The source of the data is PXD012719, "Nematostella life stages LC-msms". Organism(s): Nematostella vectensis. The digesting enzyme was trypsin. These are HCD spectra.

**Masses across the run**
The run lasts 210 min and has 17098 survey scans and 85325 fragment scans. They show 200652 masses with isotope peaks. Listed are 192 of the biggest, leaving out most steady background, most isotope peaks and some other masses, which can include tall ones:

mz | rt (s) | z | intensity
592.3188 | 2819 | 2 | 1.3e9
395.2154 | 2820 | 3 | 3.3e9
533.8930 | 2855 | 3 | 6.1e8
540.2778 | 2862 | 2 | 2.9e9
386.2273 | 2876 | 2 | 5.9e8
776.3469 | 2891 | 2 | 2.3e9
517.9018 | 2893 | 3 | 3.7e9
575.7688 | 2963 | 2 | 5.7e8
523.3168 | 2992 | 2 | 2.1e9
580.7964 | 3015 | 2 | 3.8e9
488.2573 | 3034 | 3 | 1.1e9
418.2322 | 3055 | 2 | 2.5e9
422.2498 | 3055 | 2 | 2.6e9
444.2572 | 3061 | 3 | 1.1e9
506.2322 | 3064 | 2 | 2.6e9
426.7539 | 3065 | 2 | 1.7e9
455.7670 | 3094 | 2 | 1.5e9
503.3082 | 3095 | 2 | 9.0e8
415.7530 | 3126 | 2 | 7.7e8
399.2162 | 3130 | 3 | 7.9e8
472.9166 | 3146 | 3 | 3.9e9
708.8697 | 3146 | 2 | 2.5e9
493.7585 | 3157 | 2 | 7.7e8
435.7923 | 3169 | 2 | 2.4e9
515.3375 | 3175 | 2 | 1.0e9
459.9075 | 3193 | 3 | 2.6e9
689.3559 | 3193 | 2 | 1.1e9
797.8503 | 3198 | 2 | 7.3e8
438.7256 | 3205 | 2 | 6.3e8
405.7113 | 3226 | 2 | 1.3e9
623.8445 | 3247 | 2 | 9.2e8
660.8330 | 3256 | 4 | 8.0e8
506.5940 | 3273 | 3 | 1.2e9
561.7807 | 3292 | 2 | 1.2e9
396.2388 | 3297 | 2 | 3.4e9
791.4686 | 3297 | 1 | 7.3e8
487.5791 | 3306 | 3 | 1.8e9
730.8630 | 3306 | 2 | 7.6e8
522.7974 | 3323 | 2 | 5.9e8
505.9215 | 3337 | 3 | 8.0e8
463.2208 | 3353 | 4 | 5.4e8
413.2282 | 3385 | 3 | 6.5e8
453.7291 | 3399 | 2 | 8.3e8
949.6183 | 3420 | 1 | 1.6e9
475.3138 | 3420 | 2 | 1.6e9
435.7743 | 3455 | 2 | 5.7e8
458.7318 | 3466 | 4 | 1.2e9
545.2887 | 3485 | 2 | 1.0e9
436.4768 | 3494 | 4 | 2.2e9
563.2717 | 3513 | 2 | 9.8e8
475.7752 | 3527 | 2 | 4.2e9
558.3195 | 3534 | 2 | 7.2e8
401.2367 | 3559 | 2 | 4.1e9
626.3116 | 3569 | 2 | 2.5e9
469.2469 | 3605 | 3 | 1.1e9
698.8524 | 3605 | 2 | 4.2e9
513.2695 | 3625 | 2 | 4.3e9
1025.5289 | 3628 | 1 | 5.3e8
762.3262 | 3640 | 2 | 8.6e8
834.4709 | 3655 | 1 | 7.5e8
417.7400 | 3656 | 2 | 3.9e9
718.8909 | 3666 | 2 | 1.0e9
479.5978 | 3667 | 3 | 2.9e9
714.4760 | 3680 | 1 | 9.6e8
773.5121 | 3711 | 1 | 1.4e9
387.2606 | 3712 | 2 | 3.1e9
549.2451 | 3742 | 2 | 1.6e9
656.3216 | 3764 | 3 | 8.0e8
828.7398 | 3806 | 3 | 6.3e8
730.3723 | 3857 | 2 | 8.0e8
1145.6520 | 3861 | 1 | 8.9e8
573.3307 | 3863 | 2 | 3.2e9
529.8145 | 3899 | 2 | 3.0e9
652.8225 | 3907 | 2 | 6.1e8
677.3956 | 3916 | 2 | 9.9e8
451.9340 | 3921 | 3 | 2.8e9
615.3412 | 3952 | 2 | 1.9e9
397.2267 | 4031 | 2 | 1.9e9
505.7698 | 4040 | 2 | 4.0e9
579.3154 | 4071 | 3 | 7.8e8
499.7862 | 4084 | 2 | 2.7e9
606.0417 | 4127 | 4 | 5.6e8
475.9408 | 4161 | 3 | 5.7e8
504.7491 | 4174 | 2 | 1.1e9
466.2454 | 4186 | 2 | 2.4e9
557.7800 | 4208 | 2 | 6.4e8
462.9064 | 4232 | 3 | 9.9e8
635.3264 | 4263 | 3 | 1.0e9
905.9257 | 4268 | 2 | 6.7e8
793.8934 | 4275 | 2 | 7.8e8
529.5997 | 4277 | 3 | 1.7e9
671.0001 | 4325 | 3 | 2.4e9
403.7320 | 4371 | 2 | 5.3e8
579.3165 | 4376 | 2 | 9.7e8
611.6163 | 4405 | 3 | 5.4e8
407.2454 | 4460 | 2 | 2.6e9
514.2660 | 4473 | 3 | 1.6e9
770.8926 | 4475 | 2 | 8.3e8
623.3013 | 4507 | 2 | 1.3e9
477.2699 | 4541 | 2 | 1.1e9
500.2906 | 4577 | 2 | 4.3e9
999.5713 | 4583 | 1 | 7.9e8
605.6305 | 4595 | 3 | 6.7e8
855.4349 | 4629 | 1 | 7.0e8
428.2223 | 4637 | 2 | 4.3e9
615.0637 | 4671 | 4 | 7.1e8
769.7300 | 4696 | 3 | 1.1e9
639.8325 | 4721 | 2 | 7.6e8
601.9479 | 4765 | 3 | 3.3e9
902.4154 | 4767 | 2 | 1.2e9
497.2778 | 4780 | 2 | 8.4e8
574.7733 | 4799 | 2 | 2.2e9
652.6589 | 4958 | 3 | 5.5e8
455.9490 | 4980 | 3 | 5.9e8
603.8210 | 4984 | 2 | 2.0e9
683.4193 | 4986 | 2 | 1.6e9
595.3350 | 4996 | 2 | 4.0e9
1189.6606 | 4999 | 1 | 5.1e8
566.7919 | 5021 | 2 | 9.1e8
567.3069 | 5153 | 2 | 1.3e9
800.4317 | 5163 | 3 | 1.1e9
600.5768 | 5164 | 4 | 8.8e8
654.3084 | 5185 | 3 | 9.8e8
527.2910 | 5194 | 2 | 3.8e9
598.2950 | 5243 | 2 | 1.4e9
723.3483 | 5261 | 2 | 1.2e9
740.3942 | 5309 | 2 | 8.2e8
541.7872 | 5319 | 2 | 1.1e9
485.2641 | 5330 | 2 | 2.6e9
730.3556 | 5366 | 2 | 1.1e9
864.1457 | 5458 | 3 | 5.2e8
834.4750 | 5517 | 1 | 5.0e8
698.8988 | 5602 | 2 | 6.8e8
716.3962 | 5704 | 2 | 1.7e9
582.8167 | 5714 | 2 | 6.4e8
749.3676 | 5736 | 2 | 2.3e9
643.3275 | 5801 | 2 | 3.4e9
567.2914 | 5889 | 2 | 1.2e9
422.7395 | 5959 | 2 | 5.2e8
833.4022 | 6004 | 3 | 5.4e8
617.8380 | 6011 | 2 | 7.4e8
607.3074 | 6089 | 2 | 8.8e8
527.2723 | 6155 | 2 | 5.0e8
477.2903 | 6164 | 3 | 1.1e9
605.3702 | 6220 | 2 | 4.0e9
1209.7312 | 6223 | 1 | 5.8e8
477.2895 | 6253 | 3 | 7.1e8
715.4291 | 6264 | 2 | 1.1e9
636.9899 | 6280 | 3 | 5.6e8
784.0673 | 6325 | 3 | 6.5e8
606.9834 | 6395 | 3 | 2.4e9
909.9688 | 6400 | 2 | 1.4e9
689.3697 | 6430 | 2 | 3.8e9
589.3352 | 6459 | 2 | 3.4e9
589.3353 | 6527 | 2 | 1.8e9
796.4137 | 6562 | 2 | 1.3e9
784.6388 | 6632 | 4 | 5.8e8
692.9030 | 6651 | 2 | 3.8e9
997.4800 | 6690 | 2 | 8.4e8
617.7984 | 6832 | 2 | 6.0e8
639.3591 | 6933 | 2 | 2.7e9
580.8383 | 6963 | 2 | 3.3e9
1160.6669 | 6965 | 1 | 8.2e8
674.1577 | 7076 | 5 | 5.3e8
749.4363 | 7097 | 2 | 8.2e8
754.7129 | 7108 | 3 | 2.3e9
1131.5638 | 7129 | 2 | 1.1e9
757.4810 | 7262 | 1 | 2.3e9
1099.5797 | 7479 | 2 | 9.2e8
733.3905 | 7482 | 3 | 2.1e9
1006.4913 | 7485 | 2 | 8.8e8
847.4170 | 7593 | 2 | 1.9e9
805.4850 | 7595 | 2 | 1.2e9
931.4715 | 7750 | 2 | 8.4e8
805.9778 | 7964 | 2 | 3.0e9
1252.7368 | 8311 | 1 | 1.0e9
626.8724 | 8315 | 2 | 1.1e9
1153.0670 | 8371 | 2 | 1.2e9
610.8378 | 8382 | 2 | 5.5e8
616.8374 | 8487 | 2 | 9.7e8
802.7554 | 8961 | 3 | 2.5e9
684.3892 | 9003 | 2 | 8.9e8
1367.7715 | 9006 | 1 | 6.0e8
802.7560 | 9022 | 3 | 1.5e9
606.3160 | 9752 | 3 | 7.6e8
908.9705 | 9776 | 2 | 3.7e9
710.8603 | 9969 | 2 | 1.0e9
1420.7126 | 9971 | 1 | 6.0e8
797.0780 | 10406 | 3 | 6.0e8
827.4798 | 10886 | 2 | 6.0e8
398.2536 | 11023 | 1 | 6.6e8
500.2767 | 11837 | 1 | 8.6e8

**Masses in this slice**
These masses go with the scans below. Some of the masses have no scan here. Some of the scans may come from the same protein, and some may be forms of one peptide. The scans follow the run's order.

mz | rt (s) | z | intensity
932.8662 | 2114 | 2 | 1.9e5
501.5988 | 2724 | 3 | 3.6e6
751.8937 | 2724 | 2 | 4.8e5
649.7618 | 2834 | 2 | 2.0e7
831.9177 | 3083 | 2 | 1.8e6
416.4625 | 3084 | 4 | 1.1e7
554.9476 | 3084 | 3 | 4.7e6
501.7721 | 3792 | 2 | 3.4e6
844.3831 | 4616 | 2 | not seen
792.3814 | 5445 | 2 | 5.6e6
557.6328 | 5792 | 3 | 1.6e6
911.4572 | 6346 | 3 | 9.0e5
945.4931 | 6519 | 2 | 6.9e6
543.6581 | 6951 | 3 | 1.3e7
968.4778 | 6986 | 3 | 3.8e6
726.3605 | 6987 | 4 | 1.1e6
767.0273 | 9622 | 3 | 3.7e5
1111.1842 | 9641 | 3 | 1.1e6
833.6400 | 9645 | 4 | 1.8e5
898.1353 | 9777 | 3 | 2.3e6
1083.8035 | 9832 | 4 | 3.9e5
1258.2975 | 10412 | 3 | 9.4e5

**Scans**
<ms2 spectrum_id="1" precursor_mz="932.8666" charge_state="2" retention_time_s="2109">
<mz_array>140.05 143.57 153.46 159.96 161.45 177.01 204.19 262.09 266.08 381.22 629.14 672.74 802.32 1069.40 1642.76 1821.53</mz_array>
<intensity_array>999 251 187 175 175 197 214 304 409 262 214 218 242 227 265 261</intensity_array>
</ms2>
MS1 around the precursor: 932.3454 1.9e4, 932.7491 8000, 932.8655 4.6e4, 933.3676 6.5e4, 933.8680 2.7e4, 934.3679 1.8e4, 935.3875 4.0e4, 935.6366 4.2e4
Proposed peptide: C[Carbamidomethyl]TSNSQC[Carbamidomethyl]C[Carbamidomethyl]DQKDYAK, probability 60%
Protein: Toxin NvePTx1 (v1g239401, A7RMN1), if the peptide is right
Annotation:
mz,ion
262.09,b(2)
381.22,y(3)
802.32,y(13)^2+

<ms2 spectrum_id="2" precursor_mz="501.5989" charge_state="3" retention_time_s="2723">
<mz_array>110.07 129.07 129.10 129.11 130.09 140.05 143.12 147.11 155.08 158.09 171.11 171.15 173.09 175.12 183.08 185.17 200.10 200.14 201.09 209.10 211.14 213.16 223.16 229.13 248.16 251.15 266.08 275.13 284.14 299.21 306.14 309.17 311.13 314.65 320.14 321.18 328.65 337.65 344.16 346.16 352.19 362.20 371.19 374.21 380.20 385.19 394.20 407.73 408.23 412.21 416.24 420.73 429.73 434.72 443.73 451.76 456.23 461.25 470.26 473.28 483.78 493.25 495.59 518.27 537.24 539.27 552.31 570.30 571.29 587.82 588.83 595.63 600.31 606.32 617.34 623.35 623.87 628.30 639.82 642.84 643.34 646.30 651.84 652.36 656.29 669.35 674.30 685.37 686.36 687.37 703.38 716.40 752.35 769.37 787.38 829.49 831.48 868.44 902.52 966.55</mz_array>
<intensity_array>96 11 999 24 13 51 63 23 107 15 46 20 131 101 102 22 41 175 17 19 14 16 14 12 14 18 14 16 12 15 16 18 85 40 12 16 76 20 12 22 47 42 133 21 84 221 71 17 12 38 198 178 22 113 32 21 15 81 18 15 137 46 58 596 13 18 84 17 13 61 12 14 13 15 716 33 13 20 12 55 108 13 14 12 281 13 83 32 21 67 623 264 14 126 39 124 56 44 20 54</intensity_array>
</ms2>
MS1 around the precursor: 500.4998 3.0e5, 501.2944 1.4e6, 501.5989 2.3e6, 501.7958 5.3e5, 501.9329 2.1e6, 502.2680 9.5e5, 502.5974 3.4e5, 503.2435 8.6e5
Proposed peptide: EAQAHHLVVGSQAR, probability 99%
Protein: Urocanate hydratase (NEMVEDRAFT_v1g239590, A7RNH9)
Annotation:
mz,ion
617.34,y(6)
518.27,y(5)
656.29,b(6)-H2O
716.40,y(7)
385.19,b(7)-H2O^2+
483.78,y(9)^2+
173.09,a(2)
769.37,b(7)-H2O
829.49,y(8)
434.72,b(8)-H2O^2+
643.34,y(12)-NH3^2+
183.08,b(2)-H2O
175.12,y(1)
110.07,imm H
311.13,b(3)-H2O
552.31,y(10)^2+
674.30,b(6)
461.25,y(4)
328.65,b(6)-H2O^2+
394.20,b(7)^2+
687.37,y(13)^2+
587.82,y(11)^2+
495.59,precursor-H2O^3+
642.84,y(12)-H2O^2+
966.55,y(9)
868.44,b(8)-H2O
200.10,internal-AQ
787.38,b(7)
443.73,b(8)^2+
129.11,imm R
346.16,internal-AHH
185.17,internal-LV-CO
374.21,y(3)
337.65,b(6)^2+
209.10,internal-AH
251.15,internal-HL
309.17,y(6)^2+
201.09,b(2)
275.13,internal-HH
213.16,internal-LV
158.09,y(1)-NH3
223.16,internal-HL-CO
646.30,a(6)
537.24,b(5)
600.31,y(6)-NH3
344.16,internal-GSQA
229.13,y(2)-NH3

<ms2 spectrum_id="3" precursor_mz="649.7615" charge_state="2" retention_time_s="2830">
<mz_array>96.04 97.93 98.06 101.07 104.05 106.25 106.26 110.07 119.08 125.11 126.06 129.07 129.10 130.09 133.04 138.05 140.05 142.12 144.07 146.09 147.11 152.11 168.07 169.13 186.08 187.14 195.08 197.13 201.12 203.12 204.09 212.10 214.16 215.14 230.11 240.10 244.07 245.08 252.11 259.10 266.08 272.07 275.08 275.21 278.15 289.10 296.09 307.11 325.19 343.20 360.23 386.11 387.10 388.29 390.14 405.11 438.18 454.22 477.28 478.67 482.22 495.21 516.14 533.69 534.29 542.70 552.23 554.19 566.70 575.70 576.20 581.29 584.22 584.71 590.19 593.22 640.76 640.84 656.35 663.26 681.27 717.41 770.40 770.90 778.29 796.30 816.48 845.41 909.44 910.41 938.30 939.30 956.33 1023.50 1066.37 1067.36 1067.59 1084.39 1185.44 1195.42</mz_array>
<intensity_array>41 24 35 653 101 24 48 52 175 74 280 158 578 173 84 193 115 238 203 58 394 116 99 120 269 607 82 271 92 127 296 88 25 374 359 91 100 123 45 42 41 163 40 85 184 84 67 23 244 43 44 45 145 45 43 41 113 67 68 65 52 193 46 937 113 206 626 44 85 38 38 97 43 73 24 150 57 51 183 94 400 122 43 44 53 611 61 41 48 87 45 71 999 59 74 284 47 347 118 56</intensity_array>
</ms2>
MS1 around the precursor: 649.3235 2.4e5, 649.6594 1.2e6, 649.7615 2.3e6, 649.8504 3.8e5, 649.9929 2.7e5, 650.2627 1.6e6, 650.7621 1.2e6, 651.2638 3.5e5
Proposed peptide: LTQC[Carbamidomethyl]DEGGC[Carbamidomethyl]MK, probability 99%
Protein: Toxin NvePTx1 (v1g239401, A7RMN1)
Annotation:
mz,ion
956.33,y(8)
533.69,y(9)-H2O^2+
101.07,imm Q
552.23,y(5)
796.30,y(7)
187.14,a(2)
129.10,y(1)-H2O
681.27,y(6)
147.11,y(1)
215.14,b(2)
230.11,internal-TQ
1084.39,y(9)
1067.36,y(9)-NH3
197.13,b(2)-H2O
325.19,b(3)-H2O
542.70,y(9)^2+
495.21,y(4)
278.15,y(2)
130.09,y(1)-NH3
593.22,y(10)^2+
245.08,internal-DE
1185.44,y(10)
438.18,y(3)
104.05,imm M
663.26,y(6)-H2O
212.10,internal-TQ-H2O
133.04,imm C(cam)
289.10,internal-QC[Carbamidomethyl]
1066.37,y(9)-H2O
584.71,y(10)-NH3^2+
939.30,y(8)-NH3
478.67,y(8)^2+
640.76,precursor-H2O^2+
778.29,y(7)-H2O
343.20,b(3)
390.14,internal-TQC[Carbamidomethyl]
584.22,y(10)-H2O^2+
275.08,internal-GGC[Carbamidomethyl]

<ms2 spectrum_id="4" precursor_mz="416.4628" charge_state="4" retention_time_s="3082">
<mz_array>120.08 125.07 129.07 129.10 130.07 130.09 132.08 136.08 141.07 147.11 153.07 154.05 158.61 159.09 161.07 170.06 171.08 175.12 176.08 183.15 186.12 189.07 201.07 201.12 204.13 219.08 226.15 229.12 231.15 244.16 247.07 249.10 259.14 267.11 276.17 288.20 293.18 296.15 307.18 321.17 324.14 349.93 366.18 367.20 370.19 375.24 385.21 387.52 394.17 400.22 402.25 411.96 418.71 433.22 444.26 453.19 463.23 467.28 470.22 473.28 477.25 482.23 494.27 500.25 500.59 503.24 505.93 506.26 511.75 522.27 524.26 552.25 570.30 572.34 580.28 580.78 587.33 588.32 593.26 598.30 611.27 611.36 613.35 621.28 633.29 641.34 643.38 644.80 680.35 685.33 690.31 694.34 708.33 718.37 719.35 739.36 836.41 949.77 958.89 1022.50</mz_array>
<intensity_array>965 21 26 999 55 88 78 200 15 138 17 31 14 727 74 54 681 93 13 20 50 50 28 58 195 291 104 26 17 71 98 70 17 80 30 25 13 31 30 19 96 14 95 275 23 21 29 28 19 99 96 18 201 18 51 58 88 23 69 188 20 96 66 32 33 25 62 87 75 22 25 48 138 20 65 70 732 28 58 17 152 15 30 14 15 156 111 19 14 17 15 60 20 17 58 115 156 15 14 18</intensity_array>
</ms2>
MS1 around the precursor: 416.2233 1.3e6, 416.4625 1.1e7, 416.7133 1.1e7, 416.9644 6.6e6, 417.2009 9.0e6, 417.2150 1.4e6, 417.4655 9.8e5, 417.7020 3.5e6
Proposed peptide: FKVEHWPKEDYGK, probability 99%
Protein: Gelsolin-like domain-containing protein (NEMVEDRAFT_v1g98476, A7RZ88)
Annotation:
mz,ion
129.10,y(1)-H2O
120.08,imm F
159.09,imm W
367.20,y(3)
418.71,y(7)^2+
136.08,imm Y
204.13,y(2)
836.41,y(7)
641.34,b(5)
611.27,y(5)
147.11,y(1)
739.36,y(6)
226.15,internal-PK
482.23,y(4)
324.14,internal-HW
366.18,internal-VEH
463.23,y(11)^3+
130.09,y(1)-NH3
506.26,y(12)^3+ iso1
267.11,internal-EH
511.75,y(8)^2+
249.10,internal-EH-H2O
580.78,y(9)^2+ iso1
470.22,internal-PKED
494.27,internal-KVEH
580.28,y(9)^2+
505.93,y(12)^3+
694.34,y(11)^2+
593.26,y(5)-H2O
453.19,internal-EHW
201.12,internal-VE-CO
186.12,y(2)-H2O
552.25,internal-VEHW
296.15,internal-HW-CO
276.17,b(2)
613.35,a(5)
229.12,internal-VE
503.24,y(8)-NH3^2+
370.19,y(6)^2+
375.24,b(3)
644.80,y(10)^2+
321.17,b(5)^2+
1022.50,y(8)
411.96,precursor-H2O^4+
259.14,b(2)-NH3
685.33,y(11)-H2O^2+
690.31,internal-PKEDYG
633.29,internal-PKEDY

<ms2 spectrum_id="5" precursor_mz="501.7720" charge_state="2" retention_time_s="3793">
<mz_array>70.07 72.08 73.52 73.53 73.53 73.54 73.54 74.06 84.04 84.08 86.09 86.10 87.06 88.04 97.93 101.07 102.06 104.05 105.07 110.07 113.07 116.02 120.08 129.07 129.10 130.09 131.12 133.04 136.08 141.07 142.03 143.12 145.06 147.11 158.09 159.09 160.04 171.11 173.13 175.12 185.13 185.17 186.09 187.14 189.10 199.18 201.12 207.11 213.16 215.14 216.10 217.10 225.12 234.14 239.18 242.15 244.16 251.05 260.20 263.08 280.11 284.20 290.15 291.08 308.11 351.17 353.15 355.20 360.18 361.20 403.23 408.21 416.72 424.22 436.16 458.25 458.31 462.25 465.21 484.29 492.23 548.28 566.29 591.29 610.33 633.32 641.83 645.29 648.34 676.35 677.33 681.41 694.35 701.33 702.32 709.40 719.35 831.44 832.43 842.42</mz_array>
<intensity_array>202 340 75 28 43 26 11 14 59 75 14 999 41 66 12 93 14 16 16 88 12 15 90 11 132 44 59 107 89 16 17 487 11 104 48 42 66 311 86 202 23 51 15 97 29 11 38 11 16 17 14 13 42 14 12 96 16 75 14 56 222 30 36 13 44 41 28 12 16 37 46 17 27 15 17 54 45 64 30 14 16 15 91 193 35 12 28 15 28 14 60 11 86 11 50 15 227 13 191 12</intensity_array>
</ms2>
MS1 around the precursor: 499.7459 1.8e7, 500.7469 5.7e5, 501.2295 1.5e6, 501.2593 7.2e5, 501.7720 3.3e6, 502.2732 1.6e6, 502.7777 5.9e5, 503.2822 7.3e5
Proposed peptide: AVLQETWR, probability 99%
Protein: Arsenite methyltransferase (NEMVEDRAFT_v1g98842, A7RZM6)
Annotation:
mz,ion
86.10,imm L/I
143.12,a(2)
72.08,imm V
171.11,b(2)
719.35,y(5)
175.12,y(1)
591.29,y(4)
832.43,y(6)
242.15,internal-LQ
101.07,imm Q
462.25,y(3)
84.04,imm E-H2O
185.17,internal-VL-CO
702.32,y(5)-NH3
158.09,y(1)-NH3
159.09,imm W
351.17,y(5)-H2O^2+
361.20,y(2)
284.20,b(3)
416.72,y(6)^2+
408.21,y(6)-NH3^2+
213.16,internal-VL
360.18,y(5)^2+
102.06,imm E
74.06,imm T
701.33,y(5)-H2O

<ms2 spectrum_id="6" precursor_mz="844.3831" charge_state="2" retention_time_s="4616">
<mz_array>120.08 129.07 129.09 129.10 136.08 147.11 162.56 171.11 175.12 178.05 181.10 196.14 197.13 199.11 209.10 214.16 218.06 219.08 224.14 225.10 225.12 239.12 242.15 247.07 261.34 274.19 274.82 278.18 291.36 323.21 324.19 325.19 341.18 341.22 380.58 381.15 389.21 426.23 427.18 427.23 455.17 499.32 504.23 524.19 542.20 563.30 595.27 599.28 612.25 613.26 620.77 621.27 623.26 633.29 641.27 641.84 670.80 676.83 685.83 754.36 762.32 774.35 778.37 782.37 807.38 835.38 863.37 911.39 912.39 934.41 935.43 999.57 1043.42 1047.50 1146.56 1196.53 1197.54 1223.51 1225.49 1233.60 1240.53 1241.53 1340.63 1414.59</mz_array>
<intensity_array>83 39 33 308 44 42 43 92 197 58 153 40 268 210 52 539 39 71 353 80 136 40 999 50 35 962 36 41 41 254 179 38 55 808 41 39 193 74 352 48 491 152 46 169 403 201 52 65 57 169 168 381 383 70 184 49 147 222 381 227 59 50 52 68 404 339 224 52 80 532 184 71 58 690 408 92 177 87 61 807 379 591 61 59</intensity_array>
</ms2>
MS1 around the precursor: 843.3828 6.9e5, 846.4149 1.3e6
Proposed peptide: DMAHSVLATEEDDVR, probability 99%
Protein: Sepiapterin reductase (NEMVEDRAFT_v1g161481, A7RQ68)
Annotation:
mz,ion
274.19,y(2)
1233.60,y(11)
1047.50,y(9)
934.41,y(8)
455.17,b(4)
1146.56,y(10)
807.38,b(8)-H2O
542.20,b(5)
623.26,b(6)-H2O
685.83,y(12)^2+
427.18,a(4)
835.38,precursor-H2O^2+
754.36,b(7)
863.37,y(7)
676.83,y(12)-H2O^2+
175.12,y(1)
389.21,y(3)
641.27,b(6)
524.19,b(5)-H2O
225.10,internal-HS
219.08,a(2)
633.29,y(5)
1414.59,b(13)
762.32,y(6)
209.10,internal-AH
247.07,b(2)

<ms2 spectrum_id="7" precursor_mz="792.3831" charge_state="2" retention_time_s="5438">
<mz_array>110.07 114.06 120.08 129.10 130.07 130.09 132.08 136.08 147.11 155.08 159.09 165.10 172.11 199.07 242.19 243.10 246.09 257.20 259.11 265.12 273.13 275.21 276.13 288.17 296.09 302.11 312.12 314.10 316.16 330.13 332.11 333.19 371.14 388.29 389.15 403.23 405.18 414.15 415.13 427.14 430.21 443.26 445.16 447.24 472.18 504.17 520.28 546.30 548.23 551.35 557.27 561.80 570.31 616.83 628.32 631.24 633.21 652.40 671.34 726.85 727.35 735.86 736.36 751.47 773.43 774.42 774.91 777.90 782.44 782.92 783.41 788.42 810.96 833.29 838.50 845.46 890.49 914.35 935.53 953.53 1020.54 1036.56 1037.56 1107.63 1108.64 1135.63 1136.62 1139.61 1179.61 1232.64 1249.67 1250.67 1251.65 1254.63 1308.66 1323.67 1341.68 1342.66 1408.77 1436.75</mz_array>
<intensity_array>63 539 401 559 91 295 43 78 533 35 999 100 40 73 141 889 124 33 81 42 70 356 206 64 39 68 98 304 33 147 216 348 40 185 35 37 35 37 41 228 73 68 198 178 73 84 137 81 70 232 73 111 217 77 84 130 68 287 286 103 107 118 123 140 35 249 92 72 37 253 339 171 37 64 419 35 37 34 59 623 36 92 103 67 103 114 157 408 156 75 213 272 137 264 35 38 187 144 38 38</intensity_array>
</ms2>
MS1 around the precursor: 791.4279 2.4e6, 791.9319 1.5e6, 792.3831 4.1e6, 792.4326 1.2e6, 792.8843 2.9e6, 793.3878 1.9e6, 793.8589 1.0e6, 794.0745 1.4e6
Proposed peptide: [Acetyl]-AESDWDSVTYLKK, probability 99%
Protein: HTH cro/C1-type domain-containing protein (NEMVEDRAFT_v1g191780, A7SNR0)
Annotation:
mz,ion
159.09,imm W
243.10,b(2)
953.53,y(8)
129.10,y(1)-H2O
114.06,b(1)
147.11,y(1)
838.50,y(7)
1139.61,y(9)
275.21,y(2)
314.10,internal-ESD-H2O
130.09,y(1)-NH3
652.40,y(5)
671.34,y(11)^2+
1254.63,y(10)
551.35,y(4)
427.14,b(4)-H2O
570.31,y(9)^2+
332.11,internal-ESD
445.16,b(4)
1341.68,y(11)
388.29,y(3)
330.13,b(3)
242.19,internal-LK
751.47,y(6)
631.24,b(5)
736.36,y(12)^2+ iso1
735.86,y(12)^2+
561.80,y(9)-NH3^2+
727.35,y(12)-NH3^2+
726.85,y(12)-H2O^2+
312.12,b(3)-H2O
504.17,internal-SDWD
136.08,imm Y
833.29,b(7)
935.53,y(8)-H2O
265.12,internal-TY
371.14,internal-SDW-H2O
1323.67,y(11)-H2O
389.15,internal-SDW
914.35,b(8)-H2O
257.20,y(2)-H2O

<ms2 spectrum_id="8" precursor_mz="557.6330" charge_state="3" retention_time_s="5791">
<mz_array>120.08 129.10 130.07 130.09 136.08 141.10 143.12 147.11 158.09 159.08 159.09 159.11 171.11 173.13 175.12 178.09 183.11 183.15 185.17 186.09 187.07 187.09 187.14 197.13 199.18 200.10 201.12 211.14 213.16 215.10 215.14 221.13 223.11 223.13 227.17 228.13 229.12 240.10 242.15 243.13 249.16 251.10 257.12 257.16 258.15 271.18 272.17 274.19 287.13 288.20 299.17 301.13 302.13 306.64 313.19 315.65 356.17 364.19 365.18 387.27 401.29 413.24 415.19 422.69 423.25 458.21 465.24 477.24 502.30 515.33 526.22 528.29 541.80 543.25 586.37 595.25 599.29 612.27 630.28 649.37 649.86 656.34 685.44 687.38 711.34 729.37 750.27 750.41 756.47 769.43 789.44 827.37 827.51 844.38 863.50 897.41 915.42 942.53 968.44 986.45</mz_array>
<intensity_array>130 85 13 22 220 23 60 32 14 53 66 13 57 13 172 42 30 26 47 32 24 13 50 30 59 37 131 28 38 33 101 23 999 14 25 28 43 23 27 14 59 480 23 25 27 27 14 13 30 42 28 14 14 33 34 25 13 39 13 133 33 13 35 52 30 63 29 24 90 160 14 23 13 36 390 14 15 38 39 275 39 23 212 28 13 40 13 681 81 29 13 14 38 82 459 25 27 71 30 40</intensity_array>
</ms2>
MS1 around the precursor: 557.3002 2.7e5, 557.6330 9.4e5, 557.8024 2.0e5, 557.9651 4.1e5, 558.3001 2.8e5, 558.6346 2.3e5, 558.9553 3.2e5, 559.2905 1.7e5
Proposed peptide: TGQQQSVDAAVANILR, probability 99%
Protein: Arsenite methyltransferase (NEMVEDRAFT_v1g98842, A7RZM6)
Annotation:
mz,ion
586.37,y(5)
685.44,y(6)
175.12,y(1)
515.33,y(4)
844.38,b(8)
756.47,y(7)
942.53,y(9)
159.08,b(2)
288.20,y(2)
986.45,b(10)
630.28,b(6)
612.27,b(6)-H2O
827.51,y(8)
543.25,b(5)
415.19,b(4)
313.19,internal-AAVA
401.29,y(3)
968.44,b(10)-H2O
287.13,b(3)
299.17,internal-ANI
242.15,internal-AAV
915.42,b(9)
271.18,y(2)-NH3
897.41,b(9)-H2O
302.13,internal-SVD
526.22,b(5)-NH3
158.09,y(1)-NH3
711.34,b(7)-H2O

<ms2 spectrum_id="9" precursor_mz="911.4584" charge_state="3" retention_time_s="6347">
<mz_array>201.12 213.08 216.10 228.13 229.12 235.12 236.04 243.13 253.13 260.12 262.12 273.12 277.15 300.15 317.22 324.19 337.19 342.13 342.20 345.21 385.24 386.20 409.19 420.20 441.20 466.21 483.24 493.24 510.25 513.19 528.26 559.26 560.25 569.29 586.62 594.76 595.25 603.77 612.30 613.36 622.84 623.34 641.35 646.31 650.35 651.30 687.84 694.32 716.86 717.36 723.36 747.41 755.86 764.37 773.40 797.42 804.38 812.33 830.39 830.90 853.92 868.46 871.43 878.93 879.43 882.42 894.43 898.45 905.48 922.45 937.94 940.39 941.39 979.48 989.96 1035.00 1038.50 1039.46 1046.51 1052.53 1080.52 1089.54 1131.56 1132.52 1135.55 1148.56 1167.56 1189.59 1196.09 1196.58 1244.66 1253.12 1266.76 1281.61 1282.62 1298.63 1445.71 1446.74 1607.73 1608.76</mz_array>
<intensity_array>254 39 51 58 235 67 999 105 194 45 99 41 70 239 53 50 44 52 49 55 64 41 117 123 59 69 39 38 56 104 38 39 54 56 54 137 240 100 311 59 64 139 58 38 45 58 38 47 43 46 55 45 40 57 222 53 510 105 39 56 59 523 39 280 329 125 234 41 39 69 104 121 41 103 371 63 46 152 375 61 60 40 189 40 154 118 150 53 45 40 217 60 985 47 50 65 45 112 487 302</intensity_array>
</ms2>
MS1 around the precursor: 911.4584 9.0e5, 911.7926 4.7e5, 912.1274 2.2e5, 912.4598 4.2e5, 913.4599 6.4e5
Proposed peptide: EVLEGIISQGVPDEVKVQYNDNMR, probability 99%
Protein: Urocanate hydratase (NEMVEDRAFT_v1g239590, A7RNH9)
Annotation:
mz,ion
804.38,y(13)^2+
1607.73,y(13)
1046.51,y(18)^2+
989.96,y(17)^2+
201.12,a(2)
300.15,internal-LEG
229.12,b(2)
1131.56,y(20)^2+
1039.46,y(8)
1167.56,y(9)
623.34,b(6)-H2O
882.42,y(15)^2+
420.20,y(3)
940.39,y(7)
1148.56,b(21)-NH3^2+
812.33,y(6)
937.94,y(16)-NH3^2+
853.92,y(14)^2+
441.20,internal-VPDE
613.36,a(6)
641.35,b(6)
510.25,b(5)-H2O
342.13,internal-PDE
324.19,b(3)-H2O
342.20,b(3)
1196.09,y(21)^2+
273.12,internal-SQG
386.20,internal-ISQG
755.86,y(12)^2+
528.26,b(5)

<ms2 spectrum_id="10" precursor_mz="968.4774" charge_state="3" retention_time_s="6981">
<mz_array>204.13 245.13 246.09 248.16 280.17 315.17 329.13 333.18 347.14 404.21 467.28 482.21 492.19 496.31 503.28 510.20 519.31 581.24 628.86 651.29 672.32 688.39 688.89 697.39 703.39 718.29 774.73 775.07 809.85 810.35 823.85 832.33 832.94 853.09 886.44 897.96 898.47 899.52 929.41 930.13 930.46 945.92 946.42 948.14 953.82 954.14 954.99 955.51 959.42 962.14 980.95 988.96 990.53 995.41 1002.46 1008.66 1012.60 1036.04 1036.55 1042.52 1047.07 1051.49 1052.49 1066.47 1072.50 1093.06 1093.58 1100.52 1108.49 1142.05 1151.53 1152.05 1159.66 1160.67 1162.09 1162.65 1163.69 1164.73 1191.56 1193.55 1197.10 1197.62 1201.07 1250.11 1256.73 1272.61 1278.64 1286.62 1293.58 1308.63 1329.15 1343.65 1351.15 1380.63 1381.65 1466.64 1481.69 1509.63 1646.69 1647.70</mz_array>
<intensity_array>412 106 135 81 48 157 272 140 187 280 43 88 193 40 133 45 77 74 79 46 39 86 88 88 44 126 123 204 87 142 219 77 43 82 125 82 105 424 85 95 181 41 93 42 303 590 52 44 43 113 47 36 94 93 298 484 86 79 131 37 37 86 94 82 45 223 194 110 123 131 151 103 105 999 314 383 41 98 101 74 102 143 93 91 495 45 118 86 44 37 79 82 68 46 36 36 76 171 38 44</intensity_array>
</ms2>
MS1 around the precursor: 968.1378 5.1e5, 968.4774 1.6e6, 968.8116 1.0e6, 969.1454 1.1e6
Proposed peptide: [Formyl]-AM[Oxidation]TYAHNYLGQTDHPFLPVTVVAEGK, probability 60% or AM[Oxidation]T[Formyl]YAHNYLGQTDHPFLPVTVVAEGK, probability 20%
The site of the modification is ambiguous.
Protein: Gelsolin-like domain-containing protein (NEMVEDRAFT_v1g98476, A7RZ88), if the peptide is right
Annotation (top candidate):
mz,ion
1256.73,y(12)
899.52,y(9)
204.13,y(2)
404.21,y(4)
1093.06,y(20)^2+
315.17,y(3)-H2O
1151.53,b(20)^2+
333.18,y(3)
503.28,y(5)
1036.55,y(19)^2+ iso1
886.44,y(24)^3+
1278.64,y(23)^2+
1159.66,y(11)
898.47,y(17)^2+ iso1
1197.10,y(22)^2+
1201.07,b(21)^2+
946.42,b(16)^2+
697.39,y(13)^2+
688.89,y(13)-NH3^2+
1051.49,b(18)^2+
688.39,y(13)-H2O^2+
1012.60,y(10)
897.96,y(17)^2+
1329.15,y(24)^2+
628.86,y(12)^2+
1036.04,y(19)^2+
1647.70,b(14)
703.39,y(7)
496.31,internal-PVTVV

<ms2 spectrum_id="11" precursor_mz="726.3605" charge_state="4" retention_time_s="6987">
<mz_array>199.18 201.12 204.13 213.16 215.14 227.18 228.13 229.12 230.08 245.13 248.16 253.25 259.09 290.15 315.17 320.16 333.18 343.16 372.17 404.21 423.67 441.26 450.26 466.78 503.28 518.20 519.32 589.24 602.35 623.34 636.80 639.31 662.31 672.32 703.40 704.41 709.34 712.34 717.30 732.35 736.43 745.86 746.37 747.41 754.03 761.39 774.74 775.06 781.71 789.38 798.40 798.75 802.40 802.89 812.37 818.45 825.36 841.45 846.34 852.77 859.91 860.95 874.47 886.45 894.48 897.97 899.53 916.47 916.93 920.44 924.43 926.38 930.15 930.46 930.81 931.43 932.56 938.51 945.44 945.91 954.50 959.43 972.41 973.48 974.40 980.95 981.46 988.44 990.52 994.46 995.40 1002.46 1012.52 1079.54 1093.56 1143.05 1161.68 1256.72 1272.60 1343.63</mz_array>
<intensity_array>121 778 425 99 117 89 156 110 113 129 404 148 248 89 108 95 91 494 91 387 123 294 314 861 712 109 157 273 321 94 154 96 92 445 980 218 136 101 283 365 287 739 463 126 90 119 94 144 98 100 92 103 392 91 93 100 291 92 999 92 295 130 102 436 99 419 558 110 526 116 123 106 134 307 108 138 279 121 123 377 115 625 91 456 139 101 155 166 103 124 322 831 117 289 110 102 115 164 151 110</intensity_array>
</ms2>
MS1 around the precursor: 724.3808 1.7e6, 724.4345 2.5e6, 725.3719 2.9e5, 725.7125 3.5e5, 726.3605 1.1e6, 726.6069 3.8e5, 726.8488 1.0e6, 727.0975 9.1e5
Proposed peptide: [Carbamyl]-AMTYAHNYLGQTDHPFLPVTVVAEGK, probability 75%
Protein: Gelsolin-like domain-containing protein (NEMVEDRAFT_v1g98476, A7RZ88), if the peptide is right
Annotation:
mz,ion
703.40,y(7)
1002.46,b(17)^2+
503.28,y(5)
899.53,y(9)
886.45,y(24)^3+
204.13,y(2)
897.97,y(17)^2+
404.21,y(4)
945.91,b(16)^2+
995.40,b(8)
602.35,y(6)
450.26,y(9)^2+
441.26,y(9)-H2O^2+
1256.72,y(12)
860.95,y(16)-NH3^2+
954.50,y(18)^2+
315.17,y(3)-H2O
774.74,y(21)^3+
798.40,y(22)^3+
852.77,y(23)^3+
333.18,y(3)

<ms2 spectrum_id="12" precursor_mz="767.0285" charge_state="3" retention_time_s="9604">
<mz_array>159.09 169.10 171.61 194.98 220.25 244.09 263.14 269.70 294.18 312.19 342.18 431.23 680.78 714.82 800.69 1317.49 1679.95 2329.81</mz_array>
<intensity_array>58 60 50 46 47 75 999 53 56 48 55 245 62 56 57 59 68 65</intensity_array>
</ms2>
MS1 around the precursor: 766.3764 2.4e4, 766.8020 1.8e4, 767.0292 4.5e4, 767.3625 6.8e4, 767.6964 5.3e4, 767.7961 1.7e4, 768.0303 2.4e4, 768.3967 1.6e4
Proposed peptide: no reliable match

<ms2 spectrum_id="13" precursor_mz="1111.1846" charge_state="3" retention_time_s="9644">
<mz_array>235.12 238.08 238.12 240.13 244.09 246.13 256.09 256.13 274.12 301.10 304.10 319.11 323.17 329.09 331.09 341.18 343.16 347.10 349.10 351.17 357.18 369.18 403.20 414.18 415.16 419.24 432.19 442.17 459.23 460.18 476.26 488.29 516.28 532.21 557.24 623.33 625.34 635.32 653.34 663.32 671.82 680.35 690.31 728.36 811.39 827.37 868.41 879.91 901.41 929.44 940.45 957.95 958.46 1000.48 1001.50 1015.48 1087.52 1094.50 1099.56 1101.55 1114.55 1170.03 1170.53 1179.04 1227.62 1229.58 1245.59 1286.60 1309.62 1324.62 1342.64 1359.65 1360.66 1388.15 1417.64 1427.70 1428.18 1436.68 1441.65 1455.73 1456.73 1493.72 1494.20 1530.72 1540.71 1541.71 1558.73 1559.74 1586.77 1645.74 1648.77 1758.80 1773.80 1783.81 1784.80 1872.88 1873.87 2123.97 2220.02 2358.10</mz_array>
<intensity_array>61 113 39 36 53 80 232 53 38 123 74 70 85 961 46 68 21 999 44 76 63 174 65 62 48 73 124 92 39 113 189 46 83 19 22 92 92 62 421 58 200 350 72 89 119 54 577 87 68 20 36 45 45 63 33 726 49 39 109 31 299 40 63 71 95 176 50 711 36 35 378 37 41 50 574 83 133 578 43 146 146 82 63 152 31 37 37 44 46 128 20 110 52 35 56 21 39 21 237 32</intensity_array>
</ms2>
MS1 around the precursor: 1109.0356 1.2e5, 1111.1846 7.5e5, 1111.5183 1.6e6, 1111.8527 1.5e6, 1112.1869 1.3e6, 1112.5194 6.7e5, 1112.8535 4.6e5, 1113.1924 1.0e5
Proposed peptide: EGC[Carbamidomethyl]LPGTFIHPSYVQDIMGDVFGMGFGPFR, probability 99%
Protein: Urocanate hydratase (NEMVEDRAFT_v1g239590, A7RNH9)
Annotation:
mz,ion
347.10,b(3)
329.09,b(3)-H2O
1015.48,y(9)
1286.60,y(12)
1436.68,y(26)^2+
868.41,y(8)
1417.64,y(13)
653.34,internal-PGTFIH
680.35,y(6)
1114.55,y(10)
2220.02,y(20)
476.26,y(4)
1229.58,y(11)
1530.72,y(14)
1428.18,y(26)-NH3^2+
1645.74,y(15)
432.19,a(4)
811.39,y(7)
460.18,b(4)
442.17,b(4)-H2O
623.33,y(5)
516.28,internal-PGTFI
246.13,internal-C[Carbamidomethyl]L-CO
304.10,internal-MGD
419.24,y(3)
690.31,internal-PSYVQD
1179.04,y(21)^2+
319.11,a(3)
901.41,b(16)^2+
1170.53,y(21)-NH3^2+
357.18,internal-QDI
235.12,internal-HP
663.32,y(6)-NH3
1784.80,b(16)-NH3
244.09,internal-QD
256.13,internal-PGT
1773.80,y(16)
1388.15,y(25)^2+
957.95,b(17)^2+
1559.74,b(14) iso1
1441.65,b(13)-H2O
1170.03,y(21)-H2O^2+
459.23,y(4)-NH3
238.12,internal-PGT-H2O
1094.50,b(10)-H2O
1873.87,y(17) iso1
274.12,internal-C[Carbamidomethyl]L
1558.73,b(14)
1541.71,b(14)-H2O iso1
1359.65,y(24)^2+
1783.81,b(16)-H2O
1540.71,b(14)-H2O
557.24,b(5)
343.16,internal-VQD
1872.88,y(17)

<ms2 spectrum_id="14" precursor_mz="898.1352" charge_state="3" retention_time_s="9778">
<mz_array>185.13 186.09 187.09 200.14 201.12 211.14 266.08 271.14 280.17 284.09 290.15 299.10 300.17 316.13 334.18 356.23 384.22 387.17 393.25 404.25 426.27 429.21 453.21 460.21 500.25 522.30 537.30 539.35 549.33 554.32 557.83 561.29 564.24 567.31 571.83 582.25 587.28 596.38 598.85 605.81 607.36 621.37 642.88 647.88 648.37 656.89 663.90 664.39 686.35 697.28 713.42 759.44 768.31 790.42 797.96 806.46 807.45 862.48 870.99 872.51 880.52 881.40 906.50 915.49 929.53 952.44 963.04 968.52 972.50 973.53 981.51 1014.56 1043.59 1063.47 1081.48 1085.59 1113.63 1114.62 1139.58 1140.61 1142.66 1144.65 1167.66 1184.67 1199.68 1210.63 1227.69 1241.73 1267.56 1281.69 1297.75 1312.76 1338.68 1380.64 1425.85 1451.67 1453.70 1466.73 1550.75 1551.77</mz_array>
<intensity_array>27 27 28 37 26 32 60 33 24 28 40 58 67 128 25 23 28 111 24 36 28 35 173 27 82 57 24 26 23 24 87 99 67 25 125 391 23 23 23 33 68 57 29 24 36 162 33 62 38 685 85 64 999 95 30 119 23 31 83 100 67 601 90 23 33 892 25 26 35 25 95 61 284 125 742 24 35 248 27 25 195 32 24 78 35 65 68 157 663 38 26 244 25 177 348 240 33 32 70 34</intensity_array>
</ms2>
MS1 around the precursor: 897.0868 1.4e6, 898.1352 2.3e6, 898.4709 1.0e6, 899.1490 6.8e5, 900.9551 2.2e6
Proposed peptide: KPLSIGYLGNVVALWEALADEYDR, probability 99%
Protein: Urocanate hydratase (NEMVEDRAFT_v1g239590, A7RNH9)
Annotation:
mz,ion
768.31,y(6)
952.44,y(8)
1081.48,y(9)
697.28,y(5)
1267.56,y(10)
881.40,y(7)
582.25,y(4)
1425.85,b(14)
1043.59,b(10)
1312.76,b(13)
1451.67,y(12)
1142.66,b(11)
1380.64,y(11)
453.21,y(3)
656.89,b(13)^2+
1241.73,b(12)
316.13,internal-WE
1063.47,y(9)-H2O
571.83,b(11)^2+
806.46,b(15)^2+
387.17,internal-WEA
872.51,b(8)
906.50,b(17)^2+
713.42,b(14)^2+
870.99,b(16)^2+
500.25,internal-ALWE
1550.75,y(13)
564.24,y(4)-H2O
300.17,internal-LW
759.44,b(7)
621.37,b(12)^2+
522.30,b(10)^2+
290.15,y(2)
648.37,b(13)-NH3^2+
429.21,internal-LWE
271.14,internal-GNV
211.14,internal-PL
862.48,b(16)-NH3^2+
797.96,b(15)-NH3^2+
384.22,internal-LGNV
426.27,b(4)
185.13,internal-AL
201.12,internal-LS
539.35,b(5)
334.18,internal-IGY
963.04,b(18)^2+
647.88,b(13)-H2O^2+
596.38,b(6)

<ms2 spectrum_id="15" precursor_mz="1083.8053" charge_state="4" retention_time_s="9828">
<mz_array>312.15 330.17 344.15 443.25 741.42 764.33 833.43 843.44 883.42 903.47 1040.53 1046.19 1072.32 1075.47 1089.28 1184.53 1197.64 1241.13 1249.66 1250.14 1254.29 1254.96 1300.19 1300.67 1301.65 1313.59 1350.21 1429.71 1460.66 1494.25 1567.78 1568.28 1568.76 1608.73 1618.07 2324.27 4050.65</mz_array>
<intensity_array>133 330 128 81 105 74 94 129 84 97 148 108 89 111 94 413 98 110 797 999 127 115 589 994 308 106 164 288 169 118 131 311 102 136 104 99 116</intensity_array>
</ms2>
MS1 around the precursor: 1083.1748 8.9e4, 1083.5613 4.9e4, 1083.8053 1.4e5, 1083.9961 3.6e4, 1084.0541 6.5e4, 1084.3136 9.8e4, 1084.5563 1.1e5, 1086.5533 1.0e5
Proposed peptide: LDTLQGLLDDIFQC[Carbamidomethyl]VTPSAFSHSLLVNN[Deamidated]AGSLGDLSRPMK at M+1, probability 35% or LDTLQGLLDDIFQC[Carbamidomethyl]VTPSAFSHSLLVN[Deamidated]NAGSLGDLSRPMK at M+1, probability 30% or LDTLQGLLDDIFQC[Carbamidomethyl]VTPSAFSHSLLVNNAGSLGDLSRPMK at M+2, probability 20%
A deamidated peptide is hard to tell from a heavier isotope of the unmodified one.
Protein: Sepiapterin reductase (NEMVEDRAFT_v1g161481, A7RQ68)
Annotation (top candidate):
mz,ion
1250.14,y(24)^2+
1300.67,y(25)^2+
330.17,b(3)
1568.28,y(29)^2+ iso1
1350.21,y(26)^2+
1040.53,y(20)-NH3^2+
312.15,b(3)-H2O
1567.78,y(29)^2+
344.15,internal-LDD
1254.29,y(35)^3+
1494.25,y(28)^2+
1241.13,y(24)-H2O^2+
741.42,b(7)
1197.64,b(11)
903.47,y(8)
443.25,b(4)

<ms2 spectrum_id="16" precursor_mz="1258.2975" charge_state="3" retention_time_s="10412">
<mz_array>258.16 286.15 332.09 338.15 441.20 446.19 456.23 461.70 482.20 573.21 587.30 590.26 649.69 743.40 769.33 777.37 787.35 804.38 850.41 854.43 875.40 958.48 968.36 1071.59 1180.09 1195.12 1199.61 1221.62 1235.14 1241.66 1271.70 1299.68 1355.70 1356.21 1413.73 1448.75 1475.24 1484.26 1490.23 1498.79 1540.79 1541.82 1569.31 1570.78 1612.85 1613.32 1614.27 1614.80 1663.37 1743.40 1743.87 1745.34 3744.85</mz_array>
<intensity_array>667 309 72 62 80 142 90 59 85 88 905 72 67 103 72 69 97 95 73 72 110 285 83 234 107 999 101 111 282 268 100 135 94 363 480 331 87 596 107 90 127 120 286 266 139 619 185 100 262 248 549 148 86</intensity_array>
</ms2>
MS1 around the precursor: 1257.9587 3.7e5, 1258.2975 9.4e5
Proposed peptide: WVC[Carbamidomethyl]TSGLAADLEATDEIAREVLEGIISQGVPDEVK at M+2, probability 90%
Protein: Urocanate hydratase (NEMVEDRAFT_v1g239590, A7RNH9)
Annotation:
mz,ion
587.30,y(5)
258.16,a(2)
1484.26,y(28)^2+
1356.21,y(25)^2+ iso1
1448.75,y(27)^2+
286.15,b(2)
1569.31,y(30)^2+
958.48,y(9)
1241.66,y(12)
1663.37,y(32)^2+
1743.40,y(33)^2+
1071.59,y(10)
446.19,b(3)
1612.85,y(31)^2+
1540.79,y(29)^2+
875.40,b(8)
743.40,y(7)
804.38,b(7)
1355.70,y(25)^2+
1475.24,y(28)-H2O^2+
441.20,internal-VPDE
854.43,y(8)-NH3

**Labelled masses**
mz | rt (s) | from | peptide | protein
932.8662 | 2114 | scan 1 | C[Carbamidomethyl]TSNSQC[Carbamidomethyl]C[Carbamidomethyl]DQKDYAK (uncertain) | v1g239401, if the peptide is right
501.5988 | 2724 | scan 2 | EAQAHHLVVGSQAR | Urocanate hydratase (A7RNH9)
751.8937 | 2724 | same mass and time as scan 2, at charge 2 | EAQAHHLVVGSQAR | Urocanate hydratase (A7RNH9)
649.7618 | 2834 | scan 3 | LTQC[Carbamidomethyl]DEGGC[Carbamidomethyl]MK | v1g239401
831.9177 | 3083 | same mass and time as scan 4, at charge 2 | FKVEHWPKEDYGK | Gelsolin-like domain-containing protein (A7RZ88)
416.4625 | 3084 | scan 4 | FKVEHWPKEDYGK | Gelsolin-like domain-containing protein (A7RZ88)
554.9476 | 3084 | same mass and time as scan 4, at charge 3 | FKVEHWPKEDYGK | Gelsolin-like domain-containing protein (A7RZ88)
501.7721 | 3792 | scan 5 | AVLQETWR | Arsenite methyltransferase (A7RZM6)
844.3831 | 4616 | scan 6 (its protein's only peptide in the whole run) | DMAHSVLATEEDDVR | Sepiapterin reductase (A7RQ68) (rests on one peptide)
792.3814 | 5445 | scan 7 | [Acetyl]-AESDWDSVTYLKK | HTH cro/C1-type domain-containing protein (A7SNR0)
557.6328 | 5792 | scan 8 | TGQQQSVDAAVANILR | Arsenite methyltransferase (A7RZM6)
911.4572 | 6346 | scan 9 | EVLEGIISQGVPDEVKVQYNDNMR | Urocanate hydratase (A7RNH9)
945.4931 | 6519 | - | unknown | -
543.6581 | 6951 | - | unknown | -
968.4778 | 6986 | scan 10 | [Formyl]-AM[Oxidation]TYAHNYLGQTDHPFLPVTVVAEGK (uncertain) | Gelsolin-like domain-containing protein (A7RZ88), if the peptide is right
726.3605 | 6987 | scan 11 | [Carbamyl]-AMTYAHNYLGQTDHPFLPVTVVAEGK (uncertain) | Gelsolin-like domain-containing protein (A7RZ88), if the peptide is right
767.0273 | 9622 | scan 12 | unknown | -
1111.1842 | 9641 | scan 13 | EGC[Carbamidomethyl]LPGTFIHPSYVQDIMGDVFGMGFGPFR | Urocanate hydratase (A7RNH9)
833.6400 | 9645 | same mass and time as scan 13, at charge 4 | EGC[Carbamidomethyl]LPGTFIHPSYVQDIMGDVFGMGFGPFR | Urocanate hydratase (A7RNH9)
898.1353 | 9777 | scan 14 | KPLSIGYLGNVVALWEALADEYDR | Urocanate hydratase (A7RNH9)
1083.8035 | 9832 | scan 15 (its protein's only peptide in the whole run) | LDTLQGLLDDIFQC[Carbamidomethyl]VTPSAFSHSLLVNN[Deamidated]AGSLGDLSRPMK at M+1 (uncertain) | Sepiapterin reductase (A7RQ68) (rests on one peptide)
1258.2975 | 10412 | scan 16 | WVC[Carbamidomethyl]TSGLAADLEATDEIAREVLEGIISQGVPDEVK at M+2 | Urocanate hydratase (A7RNH9)

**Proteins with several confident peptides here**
- Scans 2, 9, 13, 14 and 16: 5 peptides of Urocanate hydratase (NEMVEDRAFT_v1g239590, A7RNH9). These scans cover residues 308-331, 421-493 and 497-510 of its 676 residues.
- Scans 5 and 8: 2 peptides of Arsenite methyltransferase (NEMVEDRAFT_v1g98842, A7RZM6). These scans cover residues 163-170 and 294-309 of its 367 residues.
- Scans 6 and 15: 2 peptides of Sepiapterin reductase (NEMVEDRAFT_v1g161481, A7RQ68). These scans cover residues 76-115 and 178-192 of its 257 residues.